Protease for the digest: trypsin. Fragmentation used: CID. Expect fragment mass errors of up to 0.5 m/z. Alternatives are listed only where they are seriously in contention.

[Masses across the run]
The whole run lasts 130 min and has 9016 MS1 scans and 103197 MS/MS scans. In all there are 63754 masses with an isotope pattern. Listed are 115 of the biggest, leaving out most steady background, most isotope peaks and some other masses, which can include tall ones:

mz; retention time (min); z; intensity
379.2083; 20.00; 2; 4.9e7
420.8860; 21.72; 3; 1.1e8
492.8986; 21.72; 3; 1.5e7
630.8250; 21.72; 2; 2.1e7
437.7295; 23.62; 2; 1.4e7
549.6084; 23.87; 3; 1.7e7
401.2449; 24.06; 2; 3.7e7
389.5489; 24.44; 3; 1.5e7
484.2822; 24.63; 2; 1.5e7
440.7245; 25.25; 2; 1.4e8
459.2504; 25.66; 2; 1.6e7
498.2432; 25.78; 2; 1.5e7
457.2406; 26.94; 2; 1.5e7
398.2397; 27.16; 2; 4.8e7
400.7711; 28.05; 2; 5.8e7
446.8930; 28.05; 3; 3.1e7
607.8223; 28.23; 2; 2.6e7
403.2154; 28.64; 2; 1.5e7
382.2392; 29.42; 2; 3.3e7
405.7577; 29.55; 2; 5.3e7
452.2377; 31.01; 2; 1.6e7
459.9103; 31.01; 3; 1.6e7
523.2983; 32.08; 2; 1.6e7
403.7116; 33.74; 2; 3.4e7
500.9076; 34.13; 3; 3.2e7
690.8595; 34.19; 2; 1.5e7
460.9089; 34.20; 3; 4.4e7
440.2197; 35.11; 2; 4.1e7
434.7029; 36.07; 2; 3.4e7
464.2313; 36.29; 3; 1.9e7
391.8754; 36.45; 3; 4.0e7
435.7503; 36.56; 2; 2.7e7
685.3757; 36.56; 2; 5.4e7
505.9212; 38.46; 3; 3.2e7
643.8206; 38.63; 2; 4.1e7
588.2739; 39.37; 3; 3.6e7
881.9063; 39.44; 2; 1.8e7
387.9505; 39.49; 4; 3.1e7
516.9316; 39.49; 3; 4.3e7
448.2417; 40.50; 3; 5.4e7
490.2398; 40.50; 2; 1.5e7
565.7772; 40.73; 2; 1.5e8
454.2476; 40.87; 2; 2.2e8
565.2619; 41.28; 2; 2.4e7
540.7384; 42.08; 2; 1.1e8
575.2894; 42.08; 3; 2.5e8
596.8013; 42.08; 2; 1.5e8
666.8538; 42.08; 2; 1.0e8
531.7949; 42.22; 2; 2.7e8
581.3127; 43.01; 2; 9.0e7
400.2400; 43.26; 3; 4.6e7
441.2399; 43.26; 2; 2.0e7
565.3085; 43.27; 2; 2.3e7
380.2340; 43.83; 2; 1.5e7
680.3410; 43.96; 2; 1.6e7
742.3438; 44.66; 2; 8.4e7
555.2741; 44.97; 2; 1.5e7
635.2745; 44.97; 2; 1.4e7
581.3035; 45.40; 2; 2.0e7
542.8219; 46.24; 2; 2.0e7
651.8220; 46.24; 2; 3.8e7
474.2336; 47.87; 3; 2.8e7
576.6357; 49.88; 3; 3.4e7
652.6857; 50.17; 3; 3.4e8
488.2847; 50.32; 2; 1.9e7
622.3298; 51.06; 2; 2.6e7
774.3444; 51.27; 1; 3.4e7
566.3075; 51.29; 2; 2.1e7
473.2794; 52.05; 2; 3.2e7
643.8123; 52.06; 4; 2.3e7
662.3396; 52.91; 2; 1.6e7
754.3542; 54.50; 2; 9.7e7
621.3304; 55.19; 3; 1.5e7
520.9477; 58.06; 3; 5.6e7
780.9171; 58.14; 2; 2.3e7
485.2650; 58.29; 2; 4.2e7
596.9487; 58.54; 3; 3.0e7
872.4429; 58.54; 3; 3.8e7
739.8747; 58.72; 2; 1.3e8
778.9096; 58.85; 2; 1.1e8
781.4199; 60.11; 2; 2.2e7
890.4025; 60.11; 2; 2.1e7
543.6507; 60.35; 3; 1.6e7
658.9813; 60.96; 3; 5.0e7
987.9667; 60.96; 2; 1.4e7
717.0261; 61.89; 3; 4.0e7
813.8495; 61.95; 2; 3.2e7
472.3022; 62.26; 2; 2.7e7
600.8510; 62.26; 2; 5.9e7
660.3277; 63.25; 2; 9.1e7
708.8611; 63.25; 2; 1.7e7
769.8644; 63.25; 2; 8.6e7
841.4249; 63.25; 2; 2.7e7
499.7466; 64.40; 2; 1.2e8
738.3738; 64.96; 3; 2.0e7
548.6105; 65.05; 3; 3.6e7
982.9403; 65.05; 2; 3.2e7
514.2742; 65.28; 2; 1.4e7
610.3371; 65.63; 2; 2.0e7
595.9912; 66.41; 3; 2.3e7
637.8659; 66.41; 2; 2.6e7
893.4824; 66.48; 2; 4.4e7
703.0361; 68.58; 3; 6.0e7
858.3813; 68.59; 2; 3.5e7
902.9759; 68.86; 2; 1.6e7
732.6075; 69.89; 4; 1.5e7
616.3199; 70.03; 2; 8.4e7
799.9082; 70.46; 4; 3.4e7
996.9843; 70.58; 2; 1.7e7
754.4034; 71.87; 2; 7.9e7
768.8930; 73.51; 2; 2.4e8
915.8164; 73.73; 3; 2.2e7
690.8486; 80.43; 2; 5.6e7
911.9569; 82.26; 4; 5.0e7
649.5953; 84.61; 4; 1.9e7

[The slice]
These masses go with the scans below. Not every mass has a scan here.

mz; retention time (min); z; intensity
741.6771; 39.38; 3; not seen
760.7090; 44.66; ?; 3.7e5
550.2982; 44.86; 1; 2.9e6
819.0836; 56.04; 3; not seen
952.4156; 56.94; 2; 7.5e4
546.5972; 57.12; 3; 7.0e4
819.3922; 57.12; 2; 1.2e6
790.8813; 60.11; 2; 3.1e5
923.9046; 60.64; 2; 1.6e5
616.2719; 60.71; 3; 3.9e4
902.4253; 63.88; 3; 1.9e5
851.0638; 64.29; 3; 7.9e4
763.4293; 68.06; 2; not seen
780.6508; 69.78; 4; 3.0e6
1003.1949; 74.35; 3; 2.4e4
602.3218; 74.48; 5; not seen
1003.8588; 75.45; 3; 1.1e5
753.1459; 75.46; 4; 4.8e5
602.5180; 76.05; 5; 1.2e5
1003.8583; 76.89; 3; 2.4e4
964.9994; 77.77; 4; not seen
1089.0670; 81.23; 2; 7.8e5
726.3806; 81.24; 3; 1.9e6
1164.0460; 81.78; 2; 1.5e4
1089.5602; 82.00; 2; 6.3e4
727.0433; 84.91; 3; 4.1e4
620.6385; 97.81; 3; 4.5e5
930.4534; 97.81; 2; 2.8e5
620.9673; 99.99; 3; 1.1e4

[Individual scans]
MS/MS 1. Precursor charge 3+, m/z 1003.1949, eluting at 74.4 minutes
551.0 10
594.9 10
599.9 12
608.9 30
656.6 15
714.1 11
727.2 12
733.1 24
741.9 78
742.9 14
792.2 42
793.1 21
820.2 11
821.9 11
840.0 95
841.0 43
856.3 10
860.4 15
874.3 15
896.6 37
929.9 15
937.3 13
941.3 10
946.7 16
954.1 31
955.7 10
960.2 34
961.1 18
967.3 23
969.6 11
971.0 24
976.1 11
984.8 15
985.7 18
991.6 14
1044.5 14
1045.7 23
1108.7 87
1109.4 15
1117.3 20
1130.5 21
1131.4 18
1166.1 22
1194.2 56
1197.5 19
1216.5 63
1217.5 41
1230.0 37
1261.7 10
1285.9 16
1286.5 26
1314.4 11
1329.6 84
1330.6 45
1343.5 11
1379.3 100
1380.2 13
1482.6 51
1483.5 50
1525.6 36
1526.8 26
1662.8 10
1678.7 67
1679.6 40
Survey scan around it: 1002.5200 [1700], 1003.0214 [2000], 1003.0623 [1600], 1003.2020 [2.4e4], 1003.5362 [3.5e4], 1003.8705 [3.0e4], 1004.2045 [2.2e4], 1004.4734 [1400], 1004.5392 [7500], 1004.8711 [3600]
Ranking:
1. HIADLAGNPDLVLPVPAFNVINGGSHAGNK (0.99)
Matched peaks: y28(2+) 1379.3, y17(2+) 840.0, y22(2+) 1108.7, b13 1329.6, y15(2+) 741.9, y17 1678.7, b12 1216.5, y24(2+) 1194.2, y15 1482.6, y15 isotope 1483.5, b13 isotope 1330.6, b8 792.2, b12 isotope 1217.5, y17 isotope 1679.6, y25(2+) 1230.0, b15 1525.6, b12(2+) 608.9, y26(2+) 1286.5, b15 isotope 1526.8, b8 isotope 793.1, b11 1117.3, y8 727.2, y13 1314.4, y25(3+) 820.2, y27(2+) 1343.5

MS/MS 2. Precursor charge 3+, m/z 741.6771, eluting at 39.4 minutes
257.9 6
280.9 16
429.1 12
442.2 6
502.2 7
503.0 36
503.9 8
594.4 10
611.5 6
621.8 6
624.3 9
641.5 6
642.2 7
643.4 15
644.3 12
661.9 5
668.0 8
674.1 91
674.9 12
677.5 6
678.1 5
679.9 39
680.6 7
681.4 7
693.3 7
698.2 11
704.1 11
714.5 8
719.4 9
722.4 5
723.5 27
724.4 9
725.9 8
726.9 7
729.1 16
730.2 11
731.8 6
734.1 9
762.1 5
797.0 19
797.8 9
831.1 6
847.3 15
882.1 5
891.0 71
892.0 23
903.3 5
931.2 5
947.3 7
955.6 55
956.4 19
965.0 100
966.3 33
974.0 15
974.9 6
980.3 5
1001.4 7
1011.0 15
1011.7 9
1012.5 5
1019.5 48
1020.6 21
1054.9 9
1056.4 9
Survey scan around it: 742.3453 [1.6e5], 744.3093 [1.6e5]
Ranking:
1. LAQESTMDTENDKQQLNEK with an M+1 precursor (0.90)
Matched peaks: b17-18(2+) 965.0, y11(2+) 674.1, y15(2+) 891.0, y16(2+) 955.6, y17(2+) 1019.5, y17(3+) 679.9, y4 503.0, b13-18(2+) 723.5, y14(2+) 847.3, b17(2+) 974.0, y15(3+) 594.4, y18(2+) 1054.9, y4 isotope 503.9, b4 442.2

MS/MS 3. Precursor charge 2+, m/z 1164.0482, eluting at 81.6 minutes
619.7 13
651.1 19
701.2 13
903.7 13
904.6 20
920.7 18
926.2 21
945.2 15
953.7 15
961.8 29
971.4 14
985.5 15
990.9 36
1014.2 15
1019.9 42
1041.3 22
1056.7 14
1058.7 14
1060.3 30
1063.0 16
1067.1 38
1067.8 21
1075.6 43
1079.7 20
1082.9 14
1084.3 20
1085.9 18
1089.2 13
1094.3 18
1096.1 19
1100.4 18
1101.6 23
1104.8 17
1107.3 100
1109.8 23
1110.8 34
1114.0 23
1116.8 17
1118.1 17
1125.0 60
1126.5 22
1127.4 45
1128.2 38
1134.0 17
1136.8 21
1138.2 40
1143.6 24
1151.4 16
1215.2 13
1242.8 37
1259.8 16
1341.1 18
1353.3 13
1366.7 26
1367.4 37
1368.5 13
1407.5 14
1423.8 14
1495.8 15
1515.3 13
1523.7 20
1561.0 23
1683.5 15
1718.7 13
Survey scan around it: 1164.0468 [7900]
Ranking:
1. NTEINFQLGIEFDEVTADDR with an M+1 precursor (0.25)
Matched peaks: y12 1366.7, y9 1067.8, y8 920.7, b11 1259.8

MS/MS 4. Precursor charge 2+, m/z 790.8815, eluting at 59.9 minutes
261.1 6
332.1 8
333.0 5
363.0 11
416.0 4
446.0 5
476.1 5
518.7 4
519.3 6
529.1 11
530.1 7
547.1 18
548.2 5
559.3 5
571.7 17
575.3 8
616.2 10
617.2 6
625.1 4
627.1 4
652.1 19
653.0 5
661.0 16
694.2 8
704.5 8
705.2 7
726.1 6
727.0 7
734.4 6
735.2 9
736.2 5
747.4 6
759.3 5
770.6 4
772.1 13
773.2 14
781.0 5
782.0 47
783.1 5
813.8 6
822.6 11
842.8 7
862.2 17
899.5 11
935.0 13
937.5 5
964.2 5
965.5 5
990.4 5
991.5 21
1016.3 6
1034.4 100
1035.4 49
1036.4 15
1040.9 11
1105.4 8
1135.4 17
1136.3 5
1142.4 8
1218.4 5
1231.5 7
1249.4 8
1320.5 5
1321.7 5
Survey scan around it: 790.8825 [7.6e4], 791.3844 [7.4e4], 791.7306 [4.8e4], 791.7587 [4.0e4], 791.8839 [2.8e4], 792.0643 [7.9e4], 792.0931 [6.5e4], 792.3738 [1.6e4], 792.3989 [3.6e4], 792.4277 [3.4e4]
Ranking:
1. IFANTPDSGCVLGMR (0.99)
Matched peaks: y10 1034.4, y10 isotope 1035.4, parent-18(2+) 782.0, b5 547.1, y11 1135.4, y13(2+) 661.0, b5-18 529.1, y3 363.0, a6 616.2, y7 735.2, y12 1249.4, b11 1105.4, y5 575.3, b3 332.1, y12-18 1231.5, y14(2+) 734.4, y10-18 1016.3, b2 261.1, b4 446.0, b12 1218.4, y13 1320.5, y7 isotope 736.2, b5 isotope 548.2, b7 759.3, y11 isotope 1136.3, y4 476.1, y12(2+) 625.1, b6-17 627.1

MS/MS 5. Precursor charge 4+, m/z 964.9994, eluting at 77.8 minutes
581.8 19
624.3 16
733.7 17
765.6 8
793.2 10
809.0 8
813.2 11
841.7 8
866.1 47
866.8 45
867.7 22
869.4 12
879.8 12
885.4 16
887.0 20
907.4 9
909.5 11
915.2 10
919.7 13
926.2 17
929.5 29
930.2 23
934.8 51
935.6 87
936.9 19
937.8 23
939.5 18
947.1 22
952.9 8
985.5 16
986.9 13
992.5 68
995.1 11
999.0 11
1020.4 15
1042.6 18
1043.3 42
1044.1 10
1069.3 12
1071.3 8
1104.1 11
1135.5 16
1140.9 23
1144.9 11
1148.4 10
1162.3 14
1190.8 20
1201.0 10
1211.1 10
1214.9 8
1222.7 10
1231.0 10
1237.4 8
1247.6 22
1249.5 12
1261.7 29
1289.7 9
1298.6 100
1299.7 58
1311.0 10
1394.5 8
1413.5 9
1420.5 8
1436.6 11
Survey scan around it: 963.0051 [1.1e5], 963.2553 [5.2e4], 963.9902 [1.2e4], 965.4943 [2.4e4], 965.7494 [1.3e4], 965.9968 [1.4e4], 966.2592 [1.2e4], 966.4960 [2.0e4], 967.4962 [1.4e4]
Ranking:
1. SSLLN[Deamidated]ILSGLYVPTAGSVTVYN[Deamidated]KNLSDM[Oxidation]QDLKEIR (0.20)
2. SSLLN[Deamidated]ILSGLYVPTAGSVTVYNKN[Deamidated]LSDM[Oxidation]QDLKEIR (0.20)
3. SSLLN[Deamidated]ILSGLYVPTAGSVTVYNKNLSDM[Oxidation]Q[Deamidated]DLKEIR (0.15)
Same sequence; the site is what is uncertain.
Matched peaks under the best match: y23(2+) 1298.6, y16(2+) 992.5, y23(3+) 866.1, b12 1261.7, b24(2+) 1247.6, y17(2+) 1042.6, y19(2+) 1135.5, b9-17 869.4, b21(2+) 1069.3

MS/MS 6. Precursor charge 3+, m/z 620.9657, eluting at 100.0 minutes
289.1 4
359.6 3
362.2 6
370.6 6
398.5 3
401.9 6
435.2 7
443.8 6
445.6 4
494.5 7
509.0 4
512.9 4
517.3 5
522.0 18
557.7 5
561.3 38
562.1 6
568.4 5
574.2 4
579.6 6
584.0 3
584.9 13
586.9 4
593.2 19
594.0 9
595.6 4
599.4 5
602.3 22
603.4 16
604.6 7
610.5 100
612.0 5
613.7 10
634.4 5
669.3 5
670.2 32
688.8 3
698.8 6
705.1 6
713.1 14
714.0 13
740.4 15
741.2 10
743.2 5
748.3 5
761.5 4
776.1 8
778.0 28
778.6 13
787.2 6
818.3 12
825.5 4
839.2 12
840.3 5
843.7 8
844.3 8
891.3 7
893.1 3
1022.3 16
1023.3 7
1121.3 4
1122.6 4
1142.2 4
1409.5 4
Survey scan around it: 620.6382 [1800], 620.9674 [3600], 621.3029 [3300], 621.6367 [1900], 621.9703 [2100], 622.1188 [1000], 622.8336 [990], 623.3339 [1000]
Ranking:
1. FGVEQ[Deamidated]DVDMVFASFIR (0.90)
Matched peaks: b10(2+) 561.3, b12(2+) 670.2, y5 593.2, y4 522.0, b9 1022.3, y6 740.4, y7 839.2, b7 776.1, b15(2+) 843.7, b8 891.3, y3 435.2, b9 isotope 1023.3, y6(2+) 370.6, y7 isotope 840.3, b10 1121.3

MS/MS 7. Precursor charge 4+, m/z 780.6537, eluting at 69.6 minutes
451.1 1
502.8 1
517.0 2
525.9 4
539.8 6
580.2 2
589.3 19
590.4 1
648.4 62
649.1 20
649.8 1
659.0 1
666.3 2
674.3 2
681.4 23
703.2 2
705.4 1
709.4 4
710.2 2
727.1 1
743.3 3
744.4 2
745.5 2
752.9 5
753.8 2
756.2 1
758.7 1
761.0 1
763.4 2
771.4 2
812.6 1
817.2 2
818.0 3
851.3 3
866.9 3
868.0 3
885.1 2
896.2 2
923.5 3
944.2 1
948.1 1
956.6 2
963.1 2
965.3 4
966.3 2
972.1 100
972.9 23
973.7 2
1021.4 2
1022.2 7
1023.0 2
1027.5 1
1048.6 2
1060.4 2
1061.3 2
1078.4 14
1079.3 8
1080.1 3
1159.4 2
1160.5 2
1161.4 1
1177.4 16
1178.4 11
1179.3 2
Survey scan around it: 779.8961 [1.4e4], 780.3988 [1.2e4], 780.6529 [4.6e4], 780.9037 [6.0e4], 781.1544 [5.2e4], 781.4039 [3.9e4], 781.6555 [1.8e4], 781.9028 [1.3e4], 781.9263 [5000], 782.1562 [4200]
Ranking:
1. TTVGVAYAAKNVVSQFVSSMSASADVLAMSK (0.70)
Matched peaks: y6 648.4, b14(2+) 681.4, y18(2+) 923.5, b7-18 674.3

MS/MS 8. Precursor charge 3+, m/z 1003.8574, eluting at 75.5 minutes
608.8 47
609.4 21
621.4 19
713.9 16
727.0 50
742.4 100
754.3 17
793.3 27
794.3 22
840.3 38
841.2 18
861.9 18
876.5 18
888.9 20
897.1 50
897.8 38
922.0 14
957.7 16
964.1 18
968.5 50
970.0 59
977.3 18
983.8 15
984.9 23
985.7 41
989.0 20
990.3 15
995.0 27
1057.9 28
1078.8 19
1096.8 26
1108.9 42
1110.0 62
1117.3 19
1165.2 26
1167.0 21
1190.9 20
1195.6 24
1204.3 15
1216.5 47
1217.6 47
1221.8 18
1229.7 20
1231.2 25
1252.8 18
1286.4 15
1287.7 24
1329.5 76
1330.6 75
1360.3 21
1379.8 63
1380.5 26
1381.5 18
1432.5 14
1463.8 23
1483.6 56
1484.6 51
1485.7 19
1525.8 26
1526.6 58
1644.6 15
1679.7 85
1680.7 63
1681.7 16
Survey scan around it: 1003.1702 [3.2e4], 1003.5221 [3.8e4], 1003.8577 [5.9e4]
Ranking:
1. HIADLAGNPDLVLPVPAFN[Deamidated]VINGGSHAGNK with an M+1 precursor (0.75)
2. HIADLAGN[Deamidated]PDLVLPVPAFNVIN[Deamidated]GGSHAGNK (0.05)
Matched peaks under the best match: y15(2+) 742.4, y17 1679.7, b13 1329.5, b13 isotope 1330.6, y28(2+) 1379.8, y17 isotope 1680.7, y15 1483.6, y15 isotope 1484.6, y8 727.0, y18(2+) 897.1, b12(2+) 608.8, b12 1216.5, y22(2+) 1108.9, y17(2+) 840.3, b27(3+) 897.8, b15 1525.8, b11 1117.3, b15-18(2+) 754.3, y29(3+) 957.7, b14(2+) 713.9, y26(2+) 1286.4

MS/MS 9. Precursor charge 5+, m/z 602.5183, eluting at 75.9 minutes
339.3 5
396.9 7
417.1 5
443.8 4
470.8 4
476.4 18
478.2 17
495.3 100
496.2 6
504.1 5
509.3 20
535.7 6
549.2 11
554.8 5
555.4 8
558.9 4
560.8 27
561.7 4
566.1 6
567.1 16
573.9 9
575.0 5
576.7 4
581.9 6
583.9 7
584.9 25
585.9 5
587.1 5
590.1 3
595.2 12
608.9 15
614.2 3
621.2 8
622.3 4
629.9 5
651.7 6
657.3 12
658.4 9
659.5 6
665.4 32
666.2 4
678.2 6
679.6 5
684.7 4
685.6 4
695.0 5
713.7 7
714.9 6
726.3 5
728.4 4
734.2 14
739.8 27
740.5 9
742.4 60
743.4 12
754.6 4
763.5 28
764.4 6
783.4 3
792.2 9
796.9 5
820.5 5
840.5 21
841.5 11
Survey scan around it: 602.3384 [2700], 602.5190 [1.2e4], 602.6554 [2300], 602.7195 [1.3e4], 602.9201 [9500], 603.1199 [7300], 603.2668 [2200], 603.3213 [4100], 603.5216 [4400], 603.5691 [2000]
Ranking:
1. HIADLAGNPDLVLPVPAFNVINGGSHAGN[Deamidated]K (0.40)
2. HIADLAGNPDLVLPVPAFNVIN[Deamidated]GGSHAGNK (0.25)
3. HIADLAGNPDLVLPVPAFN[Deamidated]VINGGSHAGNK (0.15)
Same sequence; the site is what is uncertain.
Matched peaks under the best match: y15(3+) 495.3, y15(2+) 742.4, b13(2+) 665.4, b15(2+) 763.5, y17(3+) 560.8, y22(3+) 739.8, y12(2+) 584.9, y17(2+) 840.5, y5-18 509.3, b12(2+) 608.9, y16(2+) or b8 792.2, y8 728.4, y6 614.2

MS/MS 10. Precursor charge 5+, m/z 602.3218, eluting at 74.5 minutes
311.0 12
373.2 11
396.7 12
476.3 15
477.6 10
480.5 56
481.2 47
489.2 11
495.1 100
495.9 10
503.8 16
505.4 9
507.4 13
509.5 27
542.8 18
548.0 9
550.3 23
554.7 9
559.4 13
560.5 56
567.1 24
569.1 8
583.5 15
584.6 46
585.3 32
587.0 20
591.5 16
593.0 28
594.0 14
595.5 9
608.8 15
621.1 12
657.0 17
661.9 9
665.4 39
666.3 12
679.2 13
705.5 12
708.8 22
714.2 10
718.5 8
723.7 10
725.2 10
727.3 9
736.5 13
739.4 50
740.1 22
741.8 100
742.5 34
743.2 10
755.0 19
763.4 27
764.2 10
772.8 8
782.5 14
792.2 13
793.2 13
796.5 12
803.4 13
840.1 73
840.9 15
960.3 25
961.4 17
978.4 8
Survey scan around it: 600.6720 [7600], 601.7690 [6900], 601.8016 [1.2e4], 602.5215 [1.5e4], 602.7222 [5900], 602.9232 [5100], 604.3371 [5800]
Same neutral mass as scan 1, in a different charge state and at about the same time. Recurring here: that scan's b12(2+), y8, y15(2+) and y17(2+).
Ranking:
1. HIADLAGNPDLVLPVPAFNVINGGSHAGNK (0.90)
Matched peaks: y15(2+) 741.8, y15(3+) 495.1, y17(2+) 840.1, y17(3+) 560.5, y22(3+) 739.4, y12(2+) 584.6, b13(2+) 665.4, b15(2+) 763.4, b5 550.3, b12(2+) 608.8, b11(2+) 559.4, b8(2+) 396.7, y8 727.3, b19(2+) 978.4

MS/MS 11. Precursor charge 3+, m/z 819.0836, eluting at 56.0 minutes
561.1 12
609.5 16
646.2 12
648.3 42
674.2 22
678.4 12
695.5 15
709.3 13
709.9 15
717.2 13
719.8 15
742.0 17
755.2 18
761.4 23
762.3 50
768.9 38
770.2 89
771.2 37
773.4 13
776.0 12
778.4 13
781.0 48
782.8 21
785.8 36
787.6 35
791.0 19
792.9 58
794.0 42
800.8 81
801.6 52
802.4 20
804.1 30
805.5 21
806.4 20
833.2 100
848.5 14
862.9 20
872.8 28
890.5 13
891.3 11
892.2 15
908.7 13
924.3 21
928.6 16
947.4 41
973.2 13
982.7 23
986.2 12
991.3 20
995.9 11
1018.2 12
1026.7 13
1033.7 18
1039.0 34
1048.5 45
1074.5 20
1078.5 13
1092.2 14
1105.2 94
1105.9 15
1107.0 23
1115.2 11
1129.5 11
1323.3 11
Ranking:
1. VAHALC[Carbamidomethyl]SHVDQAQLLHALEDAR with an M+1 precursor (0.25)
Matched peaks: b20(2+) 1105.2, y20(3+) 762.3, y21(3+) 785.8, y6 674.2, y8 924.3, y19(2+) 1074.5, b13(2+) 709.3

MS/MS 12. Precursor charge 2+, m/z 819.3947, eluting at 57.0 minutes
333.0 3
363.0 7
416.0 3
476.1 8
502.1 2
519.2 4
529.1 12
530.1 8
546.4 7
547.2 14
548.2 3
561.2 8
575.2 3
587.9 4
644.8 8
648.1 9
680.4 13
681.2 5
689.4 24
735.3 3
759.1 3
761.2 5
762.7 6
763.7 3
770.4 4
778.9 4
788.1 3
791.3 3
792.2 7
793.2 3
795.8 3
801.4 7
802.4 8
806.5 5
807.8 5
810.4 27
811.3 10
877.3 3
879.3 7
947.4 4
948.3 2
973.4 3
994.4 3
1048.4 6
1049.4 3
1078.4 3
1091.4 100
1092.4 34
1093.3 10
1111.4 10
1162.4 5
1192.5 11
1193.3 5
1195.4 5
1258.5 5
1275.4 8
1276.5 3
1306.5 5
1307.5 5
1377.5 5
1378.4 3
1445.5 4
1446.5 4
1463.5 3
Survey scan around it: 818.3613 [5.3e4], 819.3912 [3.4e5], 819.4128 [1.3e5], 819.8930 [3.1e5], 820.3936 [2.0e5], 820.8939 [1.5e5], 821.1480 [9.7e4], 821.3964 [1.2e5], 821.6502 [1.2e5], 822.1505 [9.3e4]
Relative to scan 4, the neutral mass is about 57.03 Da heavier. Recurring here: scan 4's b5, y3, y4 and y5. Shifted by that mass: that scan's b11 to 1162.4, b12 to 1275.4, y7 to 792.2, y10 to 1091.4, y11 to 1192.5.
Ranking:
1. IFANTPDSGC[Carbamidomethyl]VLGMR (0.99)
Matched peaks: y10 1091.4, y10 isotope 1092.4, parent-18(2+) 810.4, y13(2+) 689.4, b5 547.2, y13-18(2+) 680.4, b5-18 529.1, y11 1192.5, y12-18(2+) 644.8, y4 476.1, b12 1275.4, y3 363.0, y7 792.2, y8 879.3, y14(2+) 762.7, y13 1377.5, b12-17 1258.5, b11 1162.4, y12 1306.5, y12 isotope 1307.5, y11 isotope 1193.3, a5 519.2, b14-17 1446.5, b14-18 1445.5, y5 575.2, b12 isotope 1276.5, y7 isotope 793.2, b14 1463.5, y6 735.3, y13 isotope 1378.4, y9 994.4, b5 isotope 548.2

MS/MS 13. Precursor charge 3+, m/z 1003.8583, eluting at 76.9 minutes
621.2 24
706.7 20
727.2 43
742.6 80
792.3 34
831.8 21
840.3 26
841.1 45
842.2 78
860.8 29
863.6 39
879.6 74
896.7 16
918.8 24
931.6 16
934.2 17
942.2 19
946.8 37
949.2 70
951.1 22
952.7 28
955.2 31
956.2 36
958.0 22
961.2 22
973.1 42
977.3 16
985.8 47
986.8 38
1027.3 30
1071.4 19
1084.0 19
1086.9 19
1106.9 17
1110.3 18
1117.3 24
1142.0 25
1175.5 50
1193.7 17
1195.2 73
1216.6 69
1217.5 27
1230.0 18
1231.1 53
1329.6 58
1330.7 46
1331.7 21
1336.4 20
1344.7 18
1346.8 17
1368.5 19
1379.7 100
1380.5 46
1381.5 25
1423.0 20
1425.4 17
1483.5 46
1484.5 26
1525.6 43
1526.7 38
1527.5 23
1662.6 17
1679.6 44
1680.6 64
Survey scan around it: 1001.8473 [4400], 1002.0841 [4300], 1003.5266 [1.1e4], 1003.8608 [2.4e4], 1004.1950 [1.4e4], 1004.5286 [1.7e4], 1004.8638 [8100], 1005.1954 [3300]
Ranking:
1. HIADLAGNPDLVLPVPAFNVIN[Deamidated]GGSHAGNK with an M+1 precursor (0.85)
Matched peaks: y28(2+) 1379.7, y15(2+) 742.6, y9 842.2, b13 1329.6, y15 1483.5, b13 isotope 1330.7, y17 1679.6, b15 1525.6, y8 727.2, b15 isotope 1526.7, y19(2+) 946.8, b8 or y16(2+) 792.3, y10 955.2, b20(2+) 1027.3, y17(2+) 840.3, y15 isotope 1484.5, b22(2+) 1142.0, b11 1117.3, b6 621.2, y29(3+) 958.0, b21(2+) 1084.0, y14-18 1368.5, y25(2+) 1230.0, y17-17 1662.6, y18(2+) 896.7

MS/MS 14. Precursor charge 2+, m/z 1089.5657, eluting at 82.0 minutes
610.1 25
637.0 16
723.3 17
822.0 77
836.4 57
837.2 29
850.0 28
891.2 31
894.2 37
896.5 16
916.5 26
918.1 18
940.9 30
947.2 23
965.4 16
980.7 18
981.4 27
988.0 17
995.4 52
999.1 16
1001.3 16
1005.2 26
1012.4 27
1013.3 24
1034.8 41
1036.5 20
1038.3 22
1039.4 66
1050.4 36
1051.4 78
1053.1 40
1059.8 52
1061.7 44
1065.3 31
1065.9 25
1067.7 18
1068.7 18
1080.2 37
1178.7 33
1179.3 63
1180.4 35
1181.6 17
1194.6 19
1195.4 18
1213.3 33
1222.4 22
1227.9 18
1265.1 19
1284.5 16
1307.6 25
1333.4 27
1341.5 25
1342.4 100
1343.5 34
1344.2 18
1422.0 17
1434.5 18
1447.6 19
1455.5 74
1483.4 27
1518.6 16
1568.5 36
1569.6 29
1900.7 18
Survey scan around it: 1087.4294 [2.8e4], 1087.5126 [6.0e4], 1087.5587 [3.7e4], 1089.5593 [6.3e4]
Ranking:
1. IGQPTLLLYVDAGAETMTQ[Deamidated]R (0.85)
Matched peaks: y12 1342.4, y13 1455.5, y11 1179.3, b8 836.4, y8 894.2, y14 1568.5, y11 isotope 1180.4, y12 isotope 1343.5, y7 837.2, y14 isotope 1569.6, b9-18 981.4, b13 1341.5, b6 610.1, y9-18 947.2, b7 723.3, y9 965.4, b12 1284.5, y5 637.0

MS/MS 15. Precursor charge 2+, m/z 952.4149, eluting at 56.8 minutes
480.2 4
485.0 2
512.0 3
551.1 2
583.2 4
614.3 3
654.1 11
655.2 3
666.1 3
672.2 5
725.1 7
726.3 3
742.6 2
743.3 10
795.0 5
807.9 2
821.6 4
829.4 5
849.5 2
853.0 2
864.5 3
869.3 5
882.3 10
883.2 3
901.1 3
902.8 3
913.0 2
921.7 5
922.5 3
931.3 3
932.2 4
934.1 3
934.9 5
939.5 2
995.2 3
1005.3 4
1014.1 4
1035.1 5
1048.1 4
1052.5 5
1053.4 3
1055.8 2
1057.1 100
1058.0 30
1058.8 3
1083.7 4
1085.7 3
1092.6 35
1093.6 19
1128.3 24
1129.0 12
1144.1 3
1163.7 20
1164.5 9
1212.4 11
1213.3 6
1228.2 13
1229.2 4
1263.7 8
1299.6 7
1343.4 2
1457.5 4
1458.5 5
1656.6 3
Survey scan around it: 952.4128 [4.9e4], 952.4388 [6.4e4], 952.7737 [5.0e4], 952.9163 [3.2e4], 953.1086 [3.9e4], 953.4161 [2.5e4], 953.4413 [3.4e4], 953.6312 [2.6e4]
Ranking:
1. VFAENMC[Carbamidomethyl]GLSEDATMTK (0.99)
Matched peaks: b10-17 1092.6, b10-17 isotope 1093.6, y11 1212.4, y8 882.3, y11 isotope 1213.3, y15(2+) 829.4, y12(2+) 672.2, y10 1052.5, b9-17 1005.3, y13 1457.5, y4 480.2, y16(2+) 902.8, y6 666.1, b15 1656.6, y10 isotope 1053.4, y8 isotope 883.2, y5 551.1, y12 1343.4

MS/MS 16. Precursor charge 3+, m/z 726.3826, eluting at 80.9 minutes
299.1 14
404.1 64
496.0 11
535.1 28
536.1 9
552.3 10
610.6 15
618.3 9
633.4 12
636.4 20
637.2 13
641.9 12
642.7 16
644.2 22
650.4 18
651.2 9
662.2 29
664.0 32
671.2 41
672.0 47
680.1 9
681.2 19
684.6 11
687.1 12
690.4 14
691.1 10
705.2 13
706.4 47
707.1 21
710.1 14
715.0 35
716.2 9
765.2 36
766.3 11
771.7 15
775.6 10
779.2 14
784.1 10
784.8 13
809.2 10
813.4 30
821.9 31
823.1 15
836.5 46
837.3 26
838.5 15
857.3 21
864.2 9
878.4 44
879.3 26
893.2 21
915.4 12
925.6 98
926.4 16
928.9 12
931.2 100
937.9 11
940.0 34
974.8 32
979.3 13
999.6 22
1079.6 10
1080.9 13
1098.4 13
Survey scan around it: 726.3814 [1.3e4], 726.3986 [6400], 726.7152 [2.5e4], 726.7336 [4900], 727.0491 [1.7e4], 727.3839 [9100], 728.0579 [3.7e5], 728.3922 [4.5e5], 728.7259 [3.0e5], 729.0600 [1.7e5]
Ranking:
1. IGQPTLLLYVDAGAETMTQR (0.99)
Matched peaks: y3 404.1, b8 or y7 836.5, b17-18(2+) 878.4, y12(2+) or b13(2+) 671.2, y6 765.2, y17(2+) 940.0, b16(2+) 821.9, y4 535.1, b9 999.6, b14(2+) 707.1, y8 893.2, y5 636.4, b12(2+) 642.7, b3 299.1, b10 1098.4, b18(2+) 937.9, y6 isotope 766.3, y10 1079.6, y4 isotope 536.1

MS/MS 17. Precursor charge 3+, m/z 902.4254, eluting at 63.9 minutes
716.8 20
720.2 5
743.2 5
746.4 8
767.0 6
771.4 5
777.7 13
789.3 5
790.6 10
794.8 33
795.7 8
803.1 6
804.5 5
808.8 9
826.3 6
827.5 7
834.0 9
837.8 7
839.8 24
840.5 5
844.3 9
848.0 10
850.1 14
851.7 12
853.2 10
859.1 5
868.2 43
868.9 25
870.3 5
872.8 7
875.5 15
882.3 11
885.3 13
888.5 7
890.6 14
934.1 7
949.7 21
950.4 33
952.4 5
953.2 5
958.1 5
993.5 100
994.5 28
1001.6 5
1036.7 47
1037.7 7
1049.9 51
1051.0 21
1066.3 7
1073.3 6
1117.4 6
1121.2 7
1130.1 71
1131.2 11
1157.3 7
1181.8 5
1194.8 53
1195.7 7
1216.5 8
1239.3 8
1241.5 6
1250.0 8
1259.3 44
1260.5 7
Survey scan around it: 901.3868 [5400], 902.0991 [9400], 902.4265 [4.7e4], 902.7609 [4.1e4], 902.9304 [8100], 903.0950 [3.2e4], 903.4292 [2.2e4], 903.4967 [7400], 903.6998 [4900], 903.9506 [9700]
Ranking:
1. STEEC[Carbamidomethyl]LSYFGVSETTGLTPDQ[Deamidated]VKR (0.90)
Matched peaks: y18(2+) 993.5, y20(2+) 1130.1, y21(2+) 1194.8, y19(2+) 1049.9, y22(2+) 1259.3, y16(2+) 868.2, y15(2+) 794.8, y17(2+) 950.4, y13(2+) 716.8, y7 844.3, y11 1216.5, b9 1117.4, b8-18 952.4, b6 720.2, b7-18 789.3

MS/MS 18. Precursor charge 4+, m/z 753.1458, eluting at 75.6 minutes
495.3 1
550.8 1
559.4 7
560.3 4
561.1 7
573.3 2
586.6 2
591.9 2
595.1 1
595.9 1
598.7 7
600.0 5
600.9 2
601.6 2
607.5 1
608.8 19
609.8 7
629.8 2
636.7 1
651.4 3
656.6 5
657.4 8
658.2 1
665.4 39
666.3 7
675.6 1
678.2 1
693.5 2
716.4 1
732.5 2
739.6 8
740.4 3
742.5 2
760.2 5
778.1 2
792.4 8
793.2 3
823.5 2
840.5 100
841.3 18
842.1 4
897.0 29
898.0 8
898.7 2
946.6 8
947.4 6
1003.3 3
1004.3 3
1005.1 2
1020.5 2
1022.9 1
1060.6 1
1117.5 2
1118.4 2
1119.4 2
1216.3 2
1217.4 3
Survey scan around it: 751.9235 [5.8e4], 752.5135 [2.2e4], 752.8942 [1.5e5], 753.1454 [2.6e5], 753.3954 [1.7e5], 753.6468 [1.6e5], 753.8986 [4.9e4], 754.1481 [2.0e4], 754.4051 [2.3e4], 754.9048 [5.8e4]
Ranking:
1. HIADLAGNPDLVLPVPAFNVIN[Deamidated]GGSHAGNK with an M+1 precursor (0.75)
2. HIADLAGNPDLVLPVPAFNVINGGSHAGN[Deamidated]K with an M+1 precursor (0.15)
Matched peaks under the best match: y17(2+) 840.5, b13(2+) 665.4, y18(2+) 897.0, b12(2+) 608.8, y19(2+) 946.6, b12 1216.3, y15(2+) 742.5

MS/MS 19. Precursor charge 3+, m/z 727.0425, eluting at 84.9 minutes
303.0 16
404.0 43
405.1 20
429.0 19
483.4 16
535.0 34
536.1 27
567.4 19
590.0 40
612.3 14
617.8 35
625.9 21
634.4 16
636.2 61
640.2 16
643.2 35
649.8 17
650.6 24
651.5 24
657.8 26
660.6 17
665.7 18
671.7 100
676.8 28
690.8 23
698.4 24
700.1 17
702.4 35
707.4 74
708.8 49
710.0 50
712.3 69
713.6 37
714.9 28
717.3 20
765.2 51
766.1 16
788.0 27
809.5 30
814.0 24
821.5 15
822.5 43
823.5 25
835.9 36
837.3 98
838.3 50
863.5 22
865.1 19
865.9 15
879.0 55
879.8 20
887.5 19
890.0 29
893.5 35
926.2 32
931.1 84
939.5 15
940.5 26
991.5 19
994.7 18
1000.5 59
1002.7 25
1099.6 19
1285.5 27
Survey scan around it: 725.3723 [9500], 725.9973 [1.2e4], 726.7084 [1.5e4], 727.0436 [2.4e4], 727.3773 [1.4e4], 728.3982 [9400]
Ranking:
1. IGQ[Deamidated]PTLLLYVDAGAETMTQR with an M+1 precursor (0.45)
Matched peaks: b13(2+) or y12(2+) 671.7, b8 837.3, b14(2+) 707.4, y5 636.2, b9 1000.5, b17-18(2+) 879.0, y6 765.2, b8 isotope 838.3, y3 404.0, b16(2+) 822.5, y11(2+) 590.0, b12(2+) 643.2, y4 535.0, b12 1285.5, b14-18(2+) 698.4, b10 1099.6, y2 303.0, b12-18(2+) 634.4, y6 isotope 766.1

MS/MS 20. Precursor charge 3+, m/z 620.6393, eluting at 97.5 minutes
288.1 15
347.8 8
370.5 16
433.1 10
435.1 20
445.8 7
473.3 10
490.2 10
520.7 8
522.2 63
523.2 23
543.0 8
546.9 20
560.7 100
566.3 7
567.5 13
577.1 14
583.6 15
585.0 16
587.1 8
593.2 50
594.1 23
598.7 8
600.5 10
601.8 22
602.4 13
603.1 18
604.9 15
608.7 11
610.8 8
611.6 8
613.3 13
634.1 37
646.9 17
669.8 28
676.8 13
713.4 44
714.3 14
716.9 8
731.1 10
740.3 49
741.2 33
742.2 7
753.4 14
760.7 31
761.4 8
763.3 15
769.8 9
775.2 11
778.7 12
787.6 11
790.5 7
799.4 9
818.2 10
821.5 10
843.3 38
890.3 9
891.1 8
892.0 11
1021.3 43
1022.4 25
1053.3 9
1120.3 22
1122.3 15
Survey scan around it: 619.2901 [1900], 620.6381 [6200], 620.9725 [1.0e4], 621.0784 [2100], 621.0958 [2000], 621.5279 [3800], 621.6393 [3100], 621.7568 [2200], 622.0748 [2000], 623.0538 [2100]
Compared with scan 6, the neutral mass is about 0.98 Da lighter. The peaks in common include scan 6's b12(2+), b15(2+), y3, y4, y5 and y6.
Ranking:
1. FGVEQDVDMVFASFIR (0.99)
Matched peaks: b10(2+) 560.7, y4 522.2, y5 593.2, y6 740.3, b13(2+) 713.4, b9 1021.3, b15(2+) 843.3, b11(2+) 634.1, b12(2+) 669.8, b9 isotope 1022.4, y4 isotope 523.2, y5 isotope 594.1, b10 1120.3, y3 435.1, y2 288.1, y13(2+) 778.7, b7 775.2, b4 433.1, b8 890.3, b8(2+) 445.8

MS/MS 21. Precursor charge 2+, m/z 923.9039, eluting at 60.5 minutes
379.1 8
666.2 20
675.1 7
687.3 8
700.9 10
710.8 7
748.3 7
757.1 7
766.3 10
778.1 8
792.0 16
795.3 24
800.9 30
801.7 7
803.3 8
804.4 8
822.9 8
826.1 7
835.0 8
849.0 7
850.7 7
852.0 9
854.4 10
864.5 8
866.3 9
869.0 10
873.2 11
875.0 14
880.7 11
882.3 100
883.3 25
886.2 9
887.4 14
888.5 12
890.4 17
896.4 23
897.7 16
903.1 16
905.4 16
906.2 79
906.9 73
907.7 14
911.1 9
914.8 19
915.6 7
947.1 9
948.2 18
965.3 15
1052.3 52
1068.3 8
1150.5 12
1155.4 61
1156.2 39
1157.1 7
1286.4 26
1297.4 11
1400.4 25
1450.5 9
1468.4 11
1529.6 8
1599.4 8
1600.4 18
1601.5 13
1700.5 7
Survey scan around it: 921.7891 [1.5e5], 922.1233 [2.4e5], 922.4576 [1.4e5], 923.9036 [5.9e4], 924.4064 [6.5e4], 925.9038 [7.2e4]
Against scan 15, this peptide measures about 57.02 Da lighter. Shared peaks include scan 15's y6 and y8. Moved by the same mass, divided by the ion's charge: that scan's b15 to 1599.4, y11 to 1155.4, y12 to 1286.4, y13 to 1400.4, y15(2+) to 800.9.
Ranking:
1. VFAENMCGLSEDATMTK (0.99)
Matched peaks: y8 882.3, y11 1155.4, y10 or b10 1052.3, y15(2+) 800.9, y12 1286.4, y8 isotope 883.3, y13 1400.4, y7 or b7 795.3, y6 666.2, parent-18(2+) 914.8, y15 1600.4, b9-17 948.2, b9 965.3, y15 isotope 1601.5, b14 1468.4, y13(2+) 700.9, b14-18 1450.5, b15 1599.4, y14 1529.6, y3 379.1, b6-17 675.1, b16 1700.5

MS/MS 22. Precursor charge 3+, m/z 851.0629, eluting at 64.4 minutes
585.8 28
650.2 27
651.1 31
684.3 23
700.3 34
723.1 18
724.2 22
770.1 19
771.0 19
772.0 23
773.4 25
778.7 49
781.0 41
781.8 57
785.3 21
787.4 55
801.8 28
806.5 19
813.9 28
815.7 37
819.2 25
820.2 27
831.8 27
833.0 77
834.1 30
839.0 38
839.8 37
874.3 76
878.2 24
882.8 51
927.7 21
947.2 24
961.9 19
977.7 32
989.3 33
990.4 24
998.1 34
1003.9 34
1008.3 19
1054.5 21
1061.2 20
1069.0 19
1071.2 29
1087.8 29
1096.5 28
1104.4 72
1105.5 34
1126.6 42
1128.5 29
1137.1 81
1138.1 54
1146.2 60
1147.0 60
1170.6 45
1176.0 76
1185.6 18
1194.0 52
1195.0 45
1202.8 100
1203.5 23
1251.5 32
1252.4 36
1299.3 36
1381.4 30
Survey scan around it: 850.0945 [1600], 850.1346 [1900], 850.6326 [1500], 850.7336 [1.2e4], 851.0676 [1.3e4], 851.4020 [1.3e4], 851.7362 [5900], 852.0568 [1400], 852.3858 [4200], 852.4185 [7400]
Ranking:
1. SIVN[Deamidated]NGHSFNVEFDDSQDNAVLK with an M+1 precursor (0.60)
2. SIVN[Deamidated]N[Deamidated]GHSFNVEFDDSQDNAVLK (0.15)
3. SIVNN[Deamidated]GHSFN[Deamidated]VEFDDSQDNAVLK (0.05)
Matched peaks under the best match: b22(2+) 1202.8, y21(2+) 1176.0, y8 874.3, y10 1104.4, b21(2+) 1146.2, b14(2+) 781.8, y7 787.4, b16(2+) 882.8, b11 1170.6, b15(2+) 839.0, b18(2+) 1003.9, y10 isotope 1105.5, y9 989.3, y11 1251.5, b10 1071.2, b11(2+) 585.8, b20(2+) 1096.5, b12(2+) 650.2, y9 isotope 990.4, b13(2+) 724.2, b19(2+) 1061.2, b7 723.1

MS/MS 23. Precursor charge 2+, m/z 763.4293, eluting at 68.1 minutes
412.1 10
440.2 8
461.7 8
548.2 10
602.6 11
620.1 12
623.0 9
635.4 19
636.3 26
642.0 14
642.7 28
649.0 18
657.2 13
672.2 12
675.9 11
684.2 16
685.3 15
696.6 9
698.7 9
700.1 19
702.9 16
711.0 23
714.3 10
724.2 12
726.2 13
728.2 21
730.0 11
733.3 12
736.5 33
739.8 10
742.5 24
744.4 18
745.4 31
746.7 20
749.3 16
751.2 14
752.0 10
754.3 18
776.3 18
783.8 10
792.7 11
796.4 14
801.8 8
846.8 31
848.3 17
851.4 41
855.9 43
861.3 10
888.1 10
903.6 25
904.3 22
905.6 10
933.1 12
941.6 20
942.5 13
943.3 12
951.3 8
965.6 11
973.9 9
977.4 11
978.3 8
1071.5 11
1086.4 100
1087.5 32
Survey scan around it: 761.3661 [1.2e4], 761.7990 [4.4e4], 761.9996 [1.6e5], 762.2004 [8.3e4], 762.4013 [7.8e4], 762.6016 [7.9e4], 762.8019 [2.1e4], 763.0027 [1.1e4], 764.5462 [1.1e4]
Ranking:
1. VLGGLPDVVTIQ[Deamidated]EGK (0.90)
Matched peaks: y10 1086.4, y10 isotope 1087.5, parent-18(2+) 754.3, b5 440.2

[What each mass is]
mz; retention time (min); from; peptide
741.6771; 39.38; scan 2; LAQESTMDTENDKQQLNEK with an M+1 precursor
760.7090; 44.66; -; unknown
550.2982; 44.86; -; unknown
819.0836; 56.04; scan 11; VAHALC[Carbamidomethyl]SHVDQAQLLHALEDAR with an M+1 precursor (only a guess)
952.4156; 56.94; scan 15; VFAENMC[Carbamidomethyl]GLSEDATMTK
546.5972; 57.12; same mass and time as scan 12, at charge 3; IFANTPDSGC[Carbamidomethyl]VLGMR
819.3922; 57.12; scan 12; IFANTPDSGC[Carbamidomethyl]VLGMR
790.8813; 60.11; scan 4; IFANTPDSGCVLGMR
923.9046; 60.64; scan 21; VFAENMCGLSEDATMTK
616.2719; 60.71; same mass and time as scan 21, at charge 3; VFAENMCGLSEDATMTK
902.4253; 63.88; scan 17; STEEC[Carbamidomethyl]LSYFGVSETTGLTPDQ[Deamidated]VKR
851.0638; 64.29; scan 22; SIVN[Deamidated]NGHSFNVEFDDSQDNAVLK with an M+1 precursor (uncertain)
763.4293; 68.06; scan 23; VLGGLPDVVTIQ[Deamidated]EGK
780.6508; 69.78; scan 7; TTVGVAYAAKNVVSQFVSSMSASADVLAMSK (uncertain)
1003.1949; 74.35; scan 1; HIADLAGNPDLVLPVPAFNVINGGSHAGNK
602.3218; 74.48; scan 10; HIADLAGNPDLVLPVPAFNVINGGSHAGNK
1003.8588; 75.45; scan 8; HIADLAGNPDLVLPVPAFN[Deamidated]VINGGSHAGNK with an M+1 precursor (modification uncertain)
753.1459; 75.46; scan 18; HIADLAGNPDLVLPVPAFNVIN[Deamidated]GGSHAGNK with an M+1 precursor (uncertain)
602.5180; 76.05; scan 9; HIADLAGNPDLVLPVPAFNVINGGSHAGN[Deamidated]K (only a guess)
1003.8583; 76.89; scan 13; HIADLAGNPDLVLPVPAFNVIN[Deamidated]GGSHAGNK with an M+1 precursor
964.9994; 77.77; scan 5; SSLLN[Deamidated]ILSGLYVPTAGSVTVYN[Deamidated]KNLSDM[Oxidation]QDLKEIR (only a guess)
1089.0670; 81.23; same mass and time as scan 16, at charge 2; IGQPTLLLYVDAGAETMTQR
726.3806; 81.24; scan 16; IGQPTLLLYVDAGAETMTQR
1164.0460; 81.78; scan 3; NTEINFQLGIEFDEVTADDR with an M+1 precursor (only a guess)
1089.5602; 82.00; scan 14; IGQPTLLLYVDAGAETMTQ[Deamidated]R
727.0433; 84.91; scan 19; IGQ[Deamidated]PTLLLYVDAGAETMTQR with an M+1 precursor (only a guess)
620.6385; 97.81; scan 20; FGVEQDVDMVFASFIR
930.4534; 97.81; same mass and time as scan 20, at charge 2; FGVEQDVDMVFASFIR
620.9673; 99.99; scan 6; FGVEQ[Deamidated]DVDMVFASFIR